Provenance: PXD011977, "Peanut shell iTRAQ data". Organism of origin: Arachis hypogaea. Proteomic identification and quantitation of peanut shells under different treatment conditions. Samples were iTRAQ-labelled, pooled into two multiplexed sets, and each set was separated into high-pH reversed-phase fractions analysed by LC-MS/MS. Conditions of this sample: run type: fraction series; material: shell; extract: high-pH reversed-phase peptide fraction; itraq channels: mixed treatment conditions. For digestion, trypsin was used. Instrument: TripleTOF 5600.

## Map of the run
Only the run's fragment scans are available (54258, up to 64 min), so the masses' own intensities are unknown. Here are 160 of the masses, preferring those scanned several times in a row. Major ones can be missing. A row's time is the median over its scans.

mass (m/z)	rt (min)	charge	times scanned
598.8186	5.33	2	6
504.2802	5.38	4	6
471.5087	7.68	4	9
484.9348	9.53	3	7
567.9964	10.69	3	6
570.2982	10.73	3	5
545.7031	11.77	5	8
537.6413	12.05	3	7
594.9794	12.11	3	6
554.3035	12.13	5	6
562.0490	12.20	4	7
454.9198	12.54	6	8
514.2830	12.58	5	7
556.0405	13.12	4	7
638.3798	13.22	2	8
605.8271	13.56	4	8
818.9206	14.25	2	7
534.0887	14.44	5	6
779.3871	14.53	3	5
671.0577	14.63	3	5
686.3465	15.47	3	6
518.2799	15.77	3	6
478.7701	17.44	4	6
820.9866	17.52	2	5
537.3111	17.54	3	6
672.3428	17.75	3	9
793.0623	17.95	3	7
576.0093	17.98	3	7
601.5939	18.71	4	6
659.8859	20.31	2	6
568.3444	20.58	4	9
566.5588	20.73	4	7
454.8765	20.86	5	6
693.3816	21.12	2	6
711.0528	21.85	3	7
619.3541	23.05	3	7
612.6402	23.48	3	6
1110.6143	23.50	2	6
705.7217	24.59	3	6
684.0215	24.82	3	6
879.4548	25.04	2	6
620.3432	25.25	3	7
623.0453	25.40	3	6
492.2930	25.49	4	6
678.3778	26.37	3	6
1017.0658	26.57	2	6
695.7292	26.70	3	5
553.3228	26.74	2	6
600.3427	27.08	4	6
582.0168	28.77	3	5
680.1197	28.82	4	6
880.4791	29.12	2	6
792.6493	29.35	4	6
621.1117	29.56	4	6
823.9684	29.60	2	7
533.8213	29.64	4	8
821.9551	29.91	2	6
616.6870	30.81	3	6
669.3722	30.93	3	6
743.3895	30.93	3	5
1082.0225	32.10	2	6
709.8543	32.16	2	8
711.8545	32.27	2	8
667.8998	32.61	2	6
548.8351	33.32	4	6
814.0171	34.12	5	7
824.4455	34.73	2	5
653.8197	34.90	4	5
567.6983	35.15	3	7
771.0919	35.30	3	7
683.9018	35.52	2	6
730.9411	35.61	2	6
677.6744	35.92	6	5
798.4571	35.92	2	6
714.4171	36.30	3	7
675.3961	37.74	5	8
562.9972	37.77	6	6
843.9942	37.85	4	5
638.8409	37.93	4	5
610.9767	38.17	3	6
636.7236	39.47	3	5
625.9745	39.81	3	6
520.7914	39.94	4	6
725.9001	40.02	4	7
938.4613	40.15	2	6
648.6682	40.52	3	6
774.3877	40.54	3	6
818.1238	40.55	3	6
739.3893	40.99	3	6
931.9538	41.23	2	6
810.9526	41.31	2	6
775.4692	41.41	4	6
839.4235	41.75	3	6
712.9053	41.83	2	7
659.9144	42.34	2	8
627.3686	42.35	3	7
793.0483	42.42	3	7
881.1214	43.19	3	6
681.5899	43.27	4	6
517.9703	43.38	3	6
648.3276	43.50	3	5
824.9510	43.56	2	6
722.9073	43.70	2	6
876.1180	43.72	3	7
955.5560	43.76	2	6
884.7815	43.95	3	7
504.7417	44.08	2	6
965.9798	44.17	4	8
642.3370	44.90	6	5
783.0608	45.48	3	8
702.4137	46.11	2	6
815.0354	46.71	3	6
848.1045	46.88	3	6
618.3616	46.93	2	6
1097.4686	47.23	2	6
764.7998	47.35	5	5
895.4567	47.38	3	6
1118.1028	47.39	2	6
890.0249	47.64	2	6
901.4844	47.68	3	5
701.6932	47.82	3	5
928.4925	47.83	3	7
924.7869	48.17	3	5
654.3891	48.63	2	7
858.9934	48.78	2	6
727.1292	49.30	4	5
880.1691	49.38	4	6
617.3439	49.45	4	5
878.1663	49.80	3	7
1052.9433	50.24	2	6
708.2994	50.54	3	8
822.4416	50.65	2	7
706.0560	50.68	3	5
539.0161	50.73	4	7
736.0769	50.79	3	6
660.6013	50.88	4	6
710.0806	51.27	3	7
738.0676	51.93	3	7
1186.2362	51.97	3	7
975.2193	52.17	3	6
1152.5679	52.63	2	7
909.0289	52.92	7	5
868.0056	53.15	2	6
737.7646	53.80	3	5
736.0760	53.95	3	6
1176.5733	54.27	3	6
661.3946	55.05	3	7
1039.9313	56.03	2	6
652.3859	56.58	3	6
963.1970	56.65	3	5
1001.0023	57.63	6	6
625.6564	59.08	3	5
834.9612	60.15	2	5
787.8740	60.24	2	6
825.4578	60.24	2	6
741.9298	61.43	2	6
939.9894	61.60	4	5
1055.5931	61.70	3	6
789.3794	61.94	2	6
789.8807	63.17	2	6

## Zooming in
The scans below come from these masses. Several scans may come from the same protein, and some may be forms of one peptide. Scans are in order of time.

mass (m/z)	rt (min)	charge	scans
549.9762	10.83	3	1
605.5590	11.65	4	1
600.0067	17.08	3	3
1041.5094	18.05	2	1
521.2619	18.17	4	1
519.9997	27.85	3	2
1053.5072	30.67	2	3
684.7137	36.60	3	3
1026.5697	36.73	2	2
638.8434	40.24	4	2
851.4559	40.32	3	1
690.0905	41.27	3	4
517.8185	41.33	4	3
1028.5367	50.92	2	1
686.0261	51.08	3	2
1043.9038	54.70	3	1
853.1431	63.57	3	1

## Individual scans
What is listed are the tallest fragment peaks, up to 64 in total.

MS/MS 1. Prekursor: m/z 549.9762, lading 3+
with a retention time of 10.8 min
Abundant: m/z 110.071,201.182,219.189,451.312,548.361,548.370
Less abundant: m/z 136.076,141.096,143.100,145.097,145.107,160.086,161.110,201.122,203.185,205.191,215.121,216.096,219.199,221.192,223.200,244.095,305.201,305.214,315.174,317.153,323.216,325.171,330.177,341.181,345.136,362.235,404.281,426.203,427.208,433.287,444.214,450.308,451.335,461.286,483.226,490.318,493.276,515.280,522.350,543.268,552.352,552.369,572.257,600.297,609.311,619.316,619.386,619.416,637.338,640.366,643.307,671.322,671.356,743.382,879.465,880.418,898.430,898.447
First choice: VTGGEVGAASSLAPK(itraq8) [near certain]
From: 60S ribosomal protein L12 (Ahy_A03g016877, A0A445E4L8)
Interpreted peaks: 201.122 b2; 216.096 int. TGG; 305.214 intact tag; 426.203 b5-H2O; 444.214 b5; 451.312 y1; 515.280 a6; 543.268 b6; 548.370 y2; 600.297 b7; 619.416 y3; 898.430 b11-H2O

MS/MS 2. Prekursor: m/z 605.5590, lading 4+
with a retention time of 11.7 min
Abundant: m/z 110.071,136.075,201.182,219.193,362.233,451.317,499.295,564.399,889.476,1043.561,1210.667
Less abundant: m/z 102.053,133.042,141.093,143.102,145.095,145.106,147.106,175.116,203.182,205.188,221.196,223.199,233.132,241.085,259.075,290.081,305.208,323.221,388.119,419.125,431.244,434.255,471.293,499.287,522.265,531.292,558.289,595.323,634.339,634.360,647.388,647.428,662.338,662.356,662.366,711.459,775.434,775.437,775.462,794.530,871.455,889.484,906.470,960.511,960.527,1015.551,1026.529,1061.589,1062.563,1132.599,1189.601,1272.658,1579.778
First choice: (itraq8)-GHYLNATAGTC(cam)EEM(ox)IK(itraq8) [near certain]
From: Ribulose bisphosphate carboxylase large chain (Ahy_A09g044407, A0A445BK17)
Interpreted peaks: 110.071 imm(H); 133.042 imm(C(cam)); 136.075 imm(Y); 290.081 int. C(cam)E; 362.233 b1; 419.125 int. C(cam)EE; 451.317 y1; 471.293 a2; 499.295 b2; 531.292 b7++; 558.289 b8-NH3++; 564.399 y2; 595.323 b9++; 634.360 a3; 662.356 b3; 775.437 b4; 889.484 b5; 960.527 b6; 1043.561 b7-H2O; 1061.589 b7; 1132.599 b8; 1272.658 b10-H2O; 1579.778 b12

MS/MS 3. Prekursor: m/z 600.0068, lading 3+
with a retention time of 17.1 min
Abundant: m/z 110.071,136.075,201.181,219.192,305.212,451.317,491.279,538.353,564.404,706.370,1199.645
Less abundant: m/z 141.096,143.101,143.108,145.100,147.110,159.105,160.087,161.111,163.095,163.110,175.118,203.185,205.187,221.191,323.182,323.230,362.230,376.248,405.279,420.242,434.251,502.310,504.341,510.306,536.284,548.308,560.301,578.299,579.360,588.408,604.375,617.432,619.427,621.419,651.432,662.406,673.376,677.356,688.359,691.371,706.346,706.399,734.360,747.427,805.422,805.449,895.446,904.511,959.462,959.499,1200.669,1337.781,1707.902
First choice: (itraq8)-NTADVVNELSK(itraq8) [near certain]
From: Metalloenzyme domain-containing protein (Ahy_A04g017392, A0A445DAV0)
Interpreted peaks: 305.212 intact tag; 451.317 y1; 538.353 y2; 651.432 y3; 688.359 b4-H2O; 706.370 b4; 805.449 b5; 904.511 b6

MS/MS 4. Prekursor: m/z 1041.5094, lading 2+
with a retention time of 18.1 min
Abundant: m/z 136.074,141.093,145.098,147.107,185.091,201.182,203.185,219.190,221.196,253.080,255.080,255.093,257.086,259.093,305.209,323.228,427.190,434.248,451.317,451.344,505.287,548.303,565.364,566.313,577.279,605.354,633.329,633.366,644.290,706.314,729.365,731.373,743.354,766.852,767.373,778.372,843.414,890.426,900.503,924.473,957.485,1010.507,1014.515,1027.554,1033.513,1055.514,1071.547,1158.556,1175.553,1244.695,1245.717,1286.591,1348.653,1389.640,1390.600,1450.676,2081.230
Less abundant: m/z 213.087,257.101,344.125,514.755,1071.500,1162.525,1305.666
First choice: (itraq8)-EAQYQMHLAEMEAAR [near certain]
From: ABC transporter domain-containing protein (Ahy_A09g046760, A0A445BQQ8)
Interpreted peaks: 136.074 imm(Y); 305.209 intact tag; 434.248 b1; 505.287 b2; 577.279 y5; 605.354 a3; 706.314 y6; 890.426 y8; 924.473 b5; 1055.514 b6; 1158.556 y10; 1175.553 b7-NH3; 1286.591 y11; 1305.666 b8

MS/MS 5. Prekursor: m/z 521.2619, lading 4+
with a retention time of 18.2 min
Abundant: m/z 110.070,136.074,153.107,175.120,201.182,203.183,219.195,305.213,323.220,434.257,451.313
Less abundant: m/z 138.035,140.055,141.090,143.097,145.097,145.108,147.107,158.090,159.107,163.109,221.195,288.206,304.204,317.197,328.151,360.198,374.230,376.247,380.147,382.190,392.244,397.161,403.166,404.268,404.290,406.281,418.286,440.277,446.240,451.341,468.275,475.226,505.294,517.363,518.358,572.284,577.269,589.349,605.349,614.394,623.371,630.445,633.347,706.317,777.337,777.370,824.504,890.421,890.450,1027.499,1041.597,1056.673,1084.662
Same neutral mass as scan 4, at another charge and at about the same time. The peaks in common include that scan's b1, b2, y5 and y6.
First choice: (itraq8)-EAQYQMHLAEMEAAR [very likely]
From: ABC transporter domain-containing protein (Ahy_A09g046760, A0A445BQQ8)
Interpreted peaks: 110.070 imm(H); 136.074 imm(Y); 158.090 y1-NH3; 175.120 y1; 305.213 intact tag; 317.197 y3; 382.190 int. MHL; 403.166 int. MEAA; 434.257 b1; 446.240 y4; 505.294 b2; 577.269 y5; 605.349 a3; 633.347 b3; 706.317 y6; 777.370 y7; 890.450 y8; 1027.499 y9

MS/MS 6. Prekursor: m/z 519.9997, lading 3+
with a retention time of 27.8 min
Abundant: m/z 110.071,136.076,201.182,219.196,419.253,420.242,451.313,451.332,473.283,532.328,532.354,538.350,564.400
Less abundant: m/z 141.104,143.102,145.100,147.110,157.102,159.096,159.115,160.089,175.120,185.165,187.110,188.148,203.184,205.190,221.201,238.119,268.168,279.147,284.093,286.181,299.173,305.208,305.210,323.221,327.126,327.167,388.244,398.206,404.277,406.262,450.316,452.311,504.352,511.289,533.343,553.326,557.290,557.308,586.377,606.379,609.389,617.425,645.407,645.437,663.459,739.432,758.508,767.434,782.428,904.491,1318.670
First choice: VSVVPSAAALVIK(itraq8) [near certain]
From: 60S ribosomal protein L12 (Ahy_A03g016877, A0A445E4L8)
Interpreted peaks: 159.115 a2; 187.110 b2; 268.168 b3-H2O; 286.181 b3; 305.210 intact tag; 451.313 y1; 564.400 y2; 663.459 y3; 782.428 b9

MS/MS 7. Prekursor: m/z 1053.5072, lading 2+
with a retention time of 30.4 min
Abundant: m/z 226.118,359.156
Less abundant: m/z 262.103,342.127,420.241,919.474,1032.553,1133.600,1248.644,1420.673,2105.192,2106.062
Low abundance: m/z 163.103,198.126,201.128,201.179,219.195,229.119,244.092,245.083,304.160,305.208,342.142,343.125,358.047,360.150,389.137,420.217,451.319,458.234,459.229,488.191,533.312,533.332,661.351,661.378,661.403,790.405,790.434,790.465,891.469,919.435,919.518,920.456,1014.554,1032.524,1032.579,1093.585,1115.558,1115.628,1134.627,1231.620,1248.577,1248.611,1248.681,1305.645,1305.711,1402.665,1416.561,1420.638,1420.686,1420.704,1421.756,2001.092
First choice: (itraq8)-DLQEEITDGDVEVPQD [near certain]
From: 60S ribosomal protein L12 (Ahy_A03g016877, A0A445E4L8)
Interpreted peaks: 226.118 int. PQ; 229.119 int. VE; 244.092 y2-H2O; 262.103 y2; 342.127 y3-NH3; 359.156 y3; 420.241 b1; 533.332 b2; 661.378 b3; 790.434 b4; 891.469 a5; 919.474 b5; 1014.554 b6-H2O; 1032.553 b6; 1133.600 b7; 1231.620 b8-NH3; 1248.611 b8; 1305.645 b9; 1402.665 b10-H2O; 1420.673 b10

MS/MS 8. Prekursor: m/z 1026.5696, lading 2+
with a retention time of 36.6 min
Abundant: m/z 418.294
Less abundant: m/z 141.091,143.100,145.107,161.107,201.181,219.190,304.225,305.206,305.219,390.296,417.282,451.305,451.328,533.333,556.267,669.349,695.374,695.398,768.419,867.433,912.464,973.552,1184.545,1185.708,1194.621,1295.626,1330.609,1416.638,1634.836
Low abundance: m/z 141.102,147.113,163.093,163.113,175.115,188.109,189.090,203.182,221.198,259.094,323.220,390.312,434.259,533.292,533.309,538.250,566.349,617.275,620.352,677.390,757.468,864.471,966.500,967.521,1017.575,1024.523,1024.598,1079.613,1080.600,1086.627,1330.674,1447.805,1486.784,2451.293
First choice: (itraq8)-IPELTDIVGDEDK(itraq8) [near certain]
From: Nucleolar protein 56 (Ahy_B05g075329, A0A444Z111)
Interpreted peaks: 390.296 a1; 418.294 b1; 566.349 y2; 677.390 y3-H2O; 695.398 y3; 757.468 b4; 867.433 y5; 966.500 y6; 973.552 b6; 1017.575 precursor-H2O++; 1086.627 b7; 1185.708 b8; 1194.621 y8; 1486.784 b11; 1634.836 y12

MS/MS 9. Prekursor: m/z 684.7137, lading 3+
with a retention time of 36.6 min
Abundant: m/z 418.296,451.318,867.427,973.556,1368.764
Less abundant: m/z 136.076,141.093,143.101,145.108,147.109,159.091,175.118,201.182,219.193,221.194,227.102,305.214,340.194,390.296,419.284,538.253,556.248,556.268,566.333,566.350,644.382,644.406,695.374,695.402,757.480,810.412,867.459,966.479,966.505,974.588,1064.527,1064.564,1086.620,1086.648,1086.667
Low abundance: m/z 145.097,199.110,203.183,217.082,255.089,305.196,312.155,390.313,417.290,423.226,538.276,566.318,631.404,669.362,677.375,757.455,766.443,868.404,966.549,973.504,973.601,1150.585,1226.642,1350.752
The same neutral mass as scan 8, at another charge and at about the same time. The peaks in common include that scan's b1, b4, b6, b7, y2, y5 and y6.
First choice: (itraq8)-IPELTDIVGDEDK(itraq8) [near certain]
From: Nucleolar protein 56 (Ahy_B05g075329, A0A444Z111)
Interpreted peaks: 217.082 int. TD; 227.102 int. PE; 305.214 intact tag; 390.296 a1; 418.296 b1; 451.318 y1; 566.350 y2; 644.382 b3; 677.375 y3-H2O; 695.374 y3; 757.480 b4; 810.412 y4; 867.427 y5; 966.505 y6; 973.556 b6; 1086.648 b7

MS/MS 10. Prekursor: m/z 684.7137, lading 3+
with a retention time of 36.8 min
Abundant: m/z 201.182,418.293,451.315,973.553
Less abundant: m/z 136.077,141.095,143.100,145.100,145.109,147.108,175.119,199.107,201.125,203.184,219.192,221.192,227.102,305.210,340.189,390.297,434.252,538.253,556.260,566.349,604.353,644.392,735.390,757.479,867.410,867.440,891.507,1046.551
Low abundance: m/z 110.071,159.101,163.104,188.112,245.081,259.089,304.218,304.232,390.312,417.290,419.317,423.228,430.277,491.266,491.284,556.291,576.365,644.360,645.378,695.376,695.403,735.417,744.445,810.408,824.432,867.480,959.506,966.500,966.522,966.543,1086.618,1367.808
The same precursor as scan 9 and at about the same time. Recurring here: that scan's b4, b6, y1, y2, y3, y4, y5 and y6.
First choice: (itraq8)-IPELTDIVGDEDK(itraq8) [near certain]
From: Nucleolar protein 56 (Ahy_B05g075329, A0A444Z111)
Interpreted peaks: 199.107 int. PE-CO; 227.102 int. PE; 305.210 intact tag; 390.297 a1; 418.293 b1; 451.315 y1; 556.260 int. PELTD; 566.349 y2; 644.392 b3; 695.376 y3; 757.479 b4; 810.408 y4; 867.440 y5; 966.500 y6; 973.553 b6; 1086.618 b7

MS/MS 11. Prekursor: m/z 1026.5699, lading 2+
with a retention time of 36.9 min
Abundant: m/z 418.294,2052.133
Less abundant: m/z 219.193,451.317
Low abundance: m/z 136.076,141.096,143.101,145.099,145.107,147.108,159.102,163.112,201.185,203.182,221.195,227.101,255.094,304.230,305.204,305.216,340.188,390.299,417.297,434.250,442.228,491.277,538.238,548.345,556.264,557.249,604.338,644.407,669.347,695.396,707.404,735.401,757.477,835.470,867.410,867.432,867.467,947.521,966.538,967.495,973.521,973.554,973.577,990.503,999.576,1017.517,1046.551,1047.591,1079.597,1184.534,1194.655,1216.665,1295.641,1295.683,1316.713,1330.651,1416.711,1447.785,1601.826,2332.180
The same precursor as scan 8 and at about the same time. Shared peaks include that scan's b1, b4, b6, y3 and y5.
First choice: (itraq8)-IPELTDIVGDEDK(itraq8) [near certain]
From: Nucleolar protein 56 (Ahy_B05g075329, A0A444Z111)
Interpreted peaks: 305.216 intact tag; 340.188 int. PEL; 390.299 a1; 418.294 b1; 451.317 y1; 548.345 y2-H2O; 556.264 int. PELTD; 669.347 int. PELTDI; 695.396 y3; 757.477 b4; 867.432 y5; 973.554 b6; 1079.597 y7; 1295.683 y9; 1601.826 b12; 2052.133 precursor

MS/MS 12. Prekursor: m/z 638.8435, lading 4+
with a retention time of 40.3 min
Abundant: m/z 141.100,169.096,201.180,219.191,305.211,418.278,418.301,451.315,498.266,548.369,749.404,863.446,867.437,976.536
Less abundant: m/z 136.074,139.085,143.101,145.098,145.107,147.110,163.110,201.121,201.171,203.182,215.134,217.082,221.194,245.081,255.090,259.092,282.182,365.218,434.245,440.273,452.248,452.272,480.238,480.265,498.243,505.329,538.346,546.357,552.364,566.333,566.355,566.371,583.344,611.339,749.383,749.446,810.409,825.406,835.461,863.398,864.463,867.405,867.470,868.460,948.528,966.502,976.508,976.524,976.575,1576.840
First choice: (itraq8)-LSEDNIPALTDIVGDEDK(itraq8) [near certain]
From: a variant or close relative of Nucleolar protein 56 (Ahy_B05g075329, A0A444Z111)
Interpreted peaks: 282.182 int. IPA; 305.211 intact tag; 418.301 b1; 451.315 y1; 505.329 b2; 566.355 y2; 611.339 int. PALTDI; 749.404 b4; 810.409 y4; 863.446 b5; 867.437 y5; 948.528 a6; 966.502 y6; 976.524 b6; 1576.840 y12

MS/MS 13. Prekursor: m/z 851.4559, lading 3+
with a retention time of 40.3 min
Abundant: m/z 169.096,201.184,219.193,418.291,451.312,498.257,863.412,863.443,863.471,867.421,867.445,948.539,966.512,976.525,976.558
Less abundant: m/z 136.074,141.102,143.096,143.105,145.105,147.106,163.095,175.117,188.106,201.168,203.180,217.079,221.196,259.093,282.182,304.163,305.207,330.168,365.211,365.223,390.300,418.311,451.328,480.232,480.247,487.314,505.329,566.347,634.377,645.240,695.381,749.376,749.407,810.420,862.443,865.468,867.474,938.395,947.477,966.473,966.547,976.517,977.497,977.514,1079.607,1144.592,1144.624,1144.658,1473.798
The same neutral mass as scan 12, at another charge and at about the same time. Shared peaks include scan 12's b4, b5, b6, y1, y2, y4, y5 and y6.
First choice: (itraq8)-LSEDNIPALTDIVGDEDK(itraq8) [near certain]
From: a variant or close relative of Nucleolar protein 56 (Ahy_B05g075329, A0A444Z111)
Interpreted peaks: 282.182 int. IPA; 330.168 int. LTD; 390.300 a1; 418.291 b1; 451.312 y1; 487.314 b2-H2O; 498.257 int. PALTD; 505.329 b2; 566.347 y2; 634.377 b3; 695.381 y3; 749.407 b4; 810.420 y4; 863.443 b5; 867.445 y5; 948.539 a6; 966.512 y6; 976.525 b6; 1079.607 y7; 1144.624 b8; 1473.798 b11

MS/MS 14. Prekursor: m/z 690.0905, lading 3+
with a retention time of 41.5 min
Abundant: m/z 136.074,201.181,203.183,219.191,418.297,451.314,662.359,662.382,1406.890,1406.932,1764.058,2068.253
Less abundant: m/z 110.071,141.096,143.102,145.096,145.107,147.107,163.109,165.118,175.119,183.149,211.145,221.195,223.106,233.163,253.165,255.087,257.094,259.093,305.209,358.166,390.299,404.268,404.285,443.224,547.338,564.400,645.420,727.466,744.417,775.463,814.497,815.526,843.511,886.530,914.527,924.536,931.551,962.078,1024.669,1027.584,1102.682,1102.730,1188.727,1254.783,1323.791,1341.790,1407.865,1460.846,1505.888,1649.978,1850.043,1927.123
First choice: (itraq8)-LEDLRIPISYIK(itraq8) [near certain]
From: Ribulose bisphosphate carboxylase large chain (Ahy_A09g044407, A0A445BK17)
Interpreted peaks: 136.074 imm(Y); 390.299 a1; 418.297 b1; 451.314 y1; 547.338 b2; 564.400 y2; 662.359 b3; 727.466 y3; 744.417 b10-NH3++; 775.463 b4; 814.497 y4; 914.527 b5-NH3; 931.551 b5; 1254.783 b8; 1323.791 b9-H2O; 1341.790 b9; 1406.890 y9; 2068.253 precursor

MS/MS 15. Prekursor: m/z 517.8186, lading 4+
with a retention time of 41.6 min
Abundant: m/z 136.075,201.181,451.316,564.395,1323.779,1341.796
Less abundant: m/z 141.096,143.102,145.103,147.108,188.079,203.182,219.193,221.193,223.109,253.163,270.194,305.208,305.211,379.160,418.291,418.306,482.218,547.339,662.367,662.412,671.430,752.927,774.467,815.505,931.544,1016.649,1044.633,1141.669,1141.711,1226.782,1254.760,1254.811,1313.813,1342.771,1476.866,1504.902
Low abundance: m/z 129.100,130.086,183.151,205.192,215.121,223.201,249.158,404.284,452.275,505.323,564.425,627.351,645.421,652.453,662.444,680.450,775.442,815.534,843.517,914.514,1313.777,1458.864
Same neutral mass as scan 14, in a different charge state and at about the same time. Recurring here: that scan's b1, b2, b3, b5, b8, b9, y1 and y2.
First choice: (itraq8)-LEDLRIPISYIK(itraq8) [near certain]
From: Ribulose bisphosphate carboxylase large chain (Ahy_A09g044407, A0A445BK17)
Interpreted peaks: 136.075 imm(Y); 305.211 intact tag; 418.291 b1; 451.316 y1; 547.339 b2; 564.395 y2; 662.367 b3; 662.412 b9-H2O++; 752.927 b10++; 775.442 b4; 914.514 b5-NH3; 931.544 b5; 1044.633 b6; 1141.669 b7; 1254.760 b8; 1323.779 b9-H2O; 1341.796 b9; 1504.902 y10-NH3

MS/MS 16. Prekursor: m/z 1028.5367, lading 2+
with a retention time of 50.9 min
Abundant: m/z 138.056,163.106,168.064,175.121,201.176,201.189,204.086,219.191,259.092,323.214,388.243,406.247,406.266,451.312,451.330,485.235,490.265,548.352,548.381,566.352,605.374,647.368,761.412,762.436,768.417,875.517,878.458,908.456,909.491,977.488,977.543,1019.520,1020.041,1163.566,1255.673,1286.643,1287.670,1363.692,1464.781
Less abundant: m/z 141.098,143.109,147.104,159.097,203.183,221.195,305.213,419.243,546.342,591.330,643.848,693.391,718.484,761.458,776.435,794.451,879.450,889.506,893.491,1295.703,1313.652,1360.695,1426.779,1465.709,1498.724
First choice: (itraq8)-TWTTVWTDGLTSLDR [near certain]
From: Ribulose bisphosphate carboxylase large chain (Ahy_A09g044407, A0A445BK17)
Interpreted peaks: 175.121 y1; 305.213 intact tag; 406.266 b1; 490.265 y4; 693.391 b3; 761.412 y7; 776.435 b4-H2O; 794.451 b4; 893.491 b5; 977.488 y9; 1019.520 precursor-H2O++; 1020.041 precursor-NH3++; 1163.566 y10; 1363.692 y12

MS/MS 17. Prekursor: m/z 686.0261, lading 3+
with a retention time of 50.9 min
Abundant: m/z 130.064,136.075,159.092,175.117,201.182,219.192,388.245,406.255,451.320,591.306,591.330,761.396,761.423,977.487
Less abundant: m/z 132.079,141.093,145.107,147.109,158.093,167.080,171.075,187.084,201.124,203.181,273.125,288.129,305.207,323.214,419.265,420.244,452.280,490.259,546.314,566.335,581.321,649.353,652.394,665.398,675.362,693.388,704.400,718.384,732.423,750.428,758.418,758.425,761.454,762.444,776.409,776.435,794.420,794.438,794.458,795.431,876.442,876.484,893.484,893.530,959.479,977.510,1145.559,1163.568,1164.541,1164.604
Same neutral mass as scan 16, in a different charge state and at about the same time. Recurring here: scan 16's b3, b4, y1, y4, y7, y9 and y10.
First choice: (itraq8)-TWTTVWTDGLTSLDR [near certain]
From: Ribulose bisphosphate carboxylase large chain (Ahy_A09g044407, A0A445BK17)
Interpreted peaks: 158.093 y1-NH3; 159.092 imm(W); 175.117 y1; 273.125 y2-NH3; 406.255 b1; 490.259 y4; 591.306 y5; 665.398 a3; 693.388 b3; 704.400 y6; 761.423 y7; 776.435 b4-H2O; 794.438 b4; 876.442 y8; 959.479 y9-H2O; 977.487 y9; 1145.559 y10-H2O; 1163.568 y10

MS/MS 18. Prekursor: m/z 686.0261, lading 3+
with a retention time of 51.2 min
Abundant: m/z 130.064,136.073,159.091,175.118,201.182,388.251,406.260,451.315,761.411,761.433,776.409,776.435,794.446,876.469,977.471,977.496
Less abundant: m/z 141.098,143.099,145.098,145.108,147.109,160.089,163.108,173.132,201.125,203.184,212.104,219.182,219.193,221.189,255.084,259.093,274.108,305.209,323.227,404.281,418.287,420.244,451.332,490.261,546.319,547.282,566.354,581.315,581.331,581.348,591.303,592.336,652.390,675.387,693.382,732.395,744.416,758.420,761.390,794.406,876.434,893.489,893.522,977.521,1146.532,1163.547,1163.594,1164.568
The same precursor as scan 17 and at about the same time. Shared peaks include scan 17's b4, y1, y4, y5, y7, y8, y9 and y10.
First choice: (itraq8)-TWTTVWTDGLTSLDR [near certain]
From: Ribulose bisphosphate carboxylase large chain (Ahy_A09g044407, A0A445BK17)
Interpreted peaks: 159.091 imm(W); 175.118 y1; 305.209 intact tag; 406.260 b1; 490.261 y4; 591.303 y5; 592.336 b2; 675.387 b3-H2O; 693.382 b3; 761.411 y7; 776.435 b4-H2O; 794.446 b4; 876.434 y8; 893.489 b5; 977.496 y9; 1146.532 y10-NH3; 1163.547 y10

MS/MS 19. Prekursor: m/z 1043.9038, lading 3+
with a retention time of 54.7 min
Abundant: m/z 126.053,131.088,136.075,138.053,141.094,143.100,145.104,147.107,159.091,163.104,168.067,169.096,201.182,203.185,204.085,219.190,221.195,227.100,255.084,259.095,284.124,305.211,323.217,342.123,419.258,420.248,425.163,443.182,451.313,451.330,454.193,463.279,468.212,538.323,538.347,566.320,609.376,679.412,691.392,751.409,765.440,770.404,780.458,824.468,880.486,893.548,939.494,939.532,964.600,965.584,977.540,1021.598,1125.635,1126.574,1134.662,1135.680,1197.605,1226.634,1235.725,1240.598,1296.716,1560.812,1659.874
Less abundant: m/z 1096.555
First choice: (itraq8)-NFITLAGLTPEDTLLTWN(deam)NTASK(itraq8) [near certain]
From: Pectinesterase (Ahy_B10g105458, A0A444X8G1)
Interpreted peaks: 159.091 imm(W); 305.211 intact tag; 419.258 b1; 451.313 y1; 538.323 a2; 538.347 y2; 566.320 b2; 609.376 y3; 679.412 b3; 780.458 b4; 824.468 y5; 893.548 b5; 939.494 y6; 1021.598 b7; 1134.662 b8; 1226.634 y8; 1235.725 b9; 1659.874 b13-H2O

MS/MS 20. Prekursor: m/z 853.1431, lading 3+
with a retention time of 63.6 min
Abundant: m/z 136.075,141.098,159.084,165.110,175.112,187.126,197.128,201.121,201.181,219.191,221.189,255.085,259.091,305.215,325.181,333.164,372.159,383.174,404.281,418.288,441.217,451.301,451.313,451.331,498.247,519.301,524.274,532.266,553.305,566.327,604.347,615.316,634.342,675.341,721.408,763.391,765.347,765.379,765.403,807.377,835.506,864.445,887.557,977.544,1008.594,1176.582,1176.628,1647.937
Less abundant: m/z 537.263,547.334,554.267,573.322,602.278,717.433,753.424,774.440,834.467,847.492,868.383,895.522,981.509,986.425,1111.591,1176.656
First choice: (itraq8)-VDN(deam)MVIQAIFLLDTLDK(itraq8) [near certain]
From: Nucleolar protein 56 (Ahy_B05g075329, A0A444Z111)
Interpreted peaks: 305.215 intact tag; 404.281 b1; 451.313 y1; 519.301 b2; 634.342 b3; 765.379 b4; 847.492 y12++; 864.445 b5; 977.544 b6; 1008.594 y6; 1176.628 b8

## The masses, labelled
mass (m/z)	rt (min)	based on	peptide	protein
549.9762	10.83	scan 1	VTGGEVGAASSLAPK(itraq8)	60S ribosomal protein L12 (A0A445E4L8)
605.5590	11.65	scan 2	(itraq8)-GHYLNATAGTC(cam)EEM(ox)IK(itraq8)	Ribulose bisphosphate carboxylase large chain (A0A445BK17)
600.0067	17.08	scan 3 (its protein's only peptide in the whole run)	(itraq8)-NTADVVNELSK(itraq8)	Metalloenzyme domain-containing protein (A0A445DAV0) (rests on one peptide)
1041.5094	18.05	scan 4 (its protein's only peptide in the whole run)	(itraq8)-EAQYQMHLAEMEAAR	ABC transporter domain-containing protein (A0A445BQQ8) (rests on one peptide)
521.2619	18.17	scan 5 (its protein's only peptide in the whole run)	(itraq8)-EAQYQMHLAEMEAAR	ABC transporter domain-containing protein (A0A445BQQ8) (rests on one peptide)
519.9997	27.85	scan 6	VSVVPSAAALVIK(itraq8)	60S ribosomal protein L12 (A0A445E4L8)
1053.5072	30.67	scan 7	(itraq8)-DLQEEITDGDVEVPQD	60S ribosomal protein L12 (A0A445E4L8)
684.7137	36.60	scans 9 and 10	(itraq8)-IPELTDIVGDEDK(itraq8)	Nucleolar protein 56 (A0A444Z111)
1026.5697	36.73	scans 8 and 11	(itraq8)-IPELTDIVGDEDK(itraq8)	Nucleolar protein 56 (A0A444Z111)
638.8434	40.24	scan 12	(itraq8)-LSEDNIPALTDIVGDEDK(itraq8)	a variant or close relative of Nucleolar protein 56 (A0A444Z111)
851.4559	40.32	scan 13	(itraq8)-LSEDNIPALTDIVGDEDK(itraq8)	a variant or close relative of Nucleolar protein 56 (A0A444Z111)
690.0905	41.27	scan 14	(itraq8)-LEDLRIPISYIK(itraq8)	Ribulose bisphosphate carboxylase large chain (A0A445BK17)
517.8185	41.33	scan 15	(itraq8)-LEDLRIPISYIK(itraq8)	Ribulose bisphosphate carboxylase large chain (A0A445BK17)
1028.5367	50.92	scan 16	(itraq8)-TWTTVWTDGLTSLDR	Ribulose bisphosphate carboxylase large chain (A0A445BK17)
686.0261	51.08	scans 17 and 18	(itraq8)-TWTTVWTDGLTSLDR	Ribulose bisphosphate carboxylase large chain (A0A445BK17)
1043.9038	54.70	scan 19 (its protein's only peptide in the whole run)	(itraq8)-NFITLAGLTPEDTLLTWN(deam)NTASK(itraq8)	Pectinesterase (A0A444X8G1) (rests on one peptide)
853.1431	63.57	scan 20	(itraq8)-VDN(deam)MVIQAIFLLDTLDK(itraq8)	Nucleolar protein 56 (A0A444Z111)

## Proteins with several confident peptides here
- Scans 1, 6 and 7: 3 peptides of 60S ribosomal protein L12 (Ahy_A03g016877, A0A445E4L8). These scans cover residues 17-31, 72-84 and 151-166 of its 166 residues.
- Scans 2, 14, 15, 16, 17 and 18: 3 peptides of Ribulose bisphosphate carboxylase large chain (Ahy_A09g044407, A0A445BK17). These scans cover residues 72-86, 99-110 and 201-216 of its 495 residues.
- Scans 8, 9, 10, 11, 12, 13 and 20: 3 peptides of Nucleolar protein 56 (Ahy_B05g075329, A0A444Z111) or of its close relatives.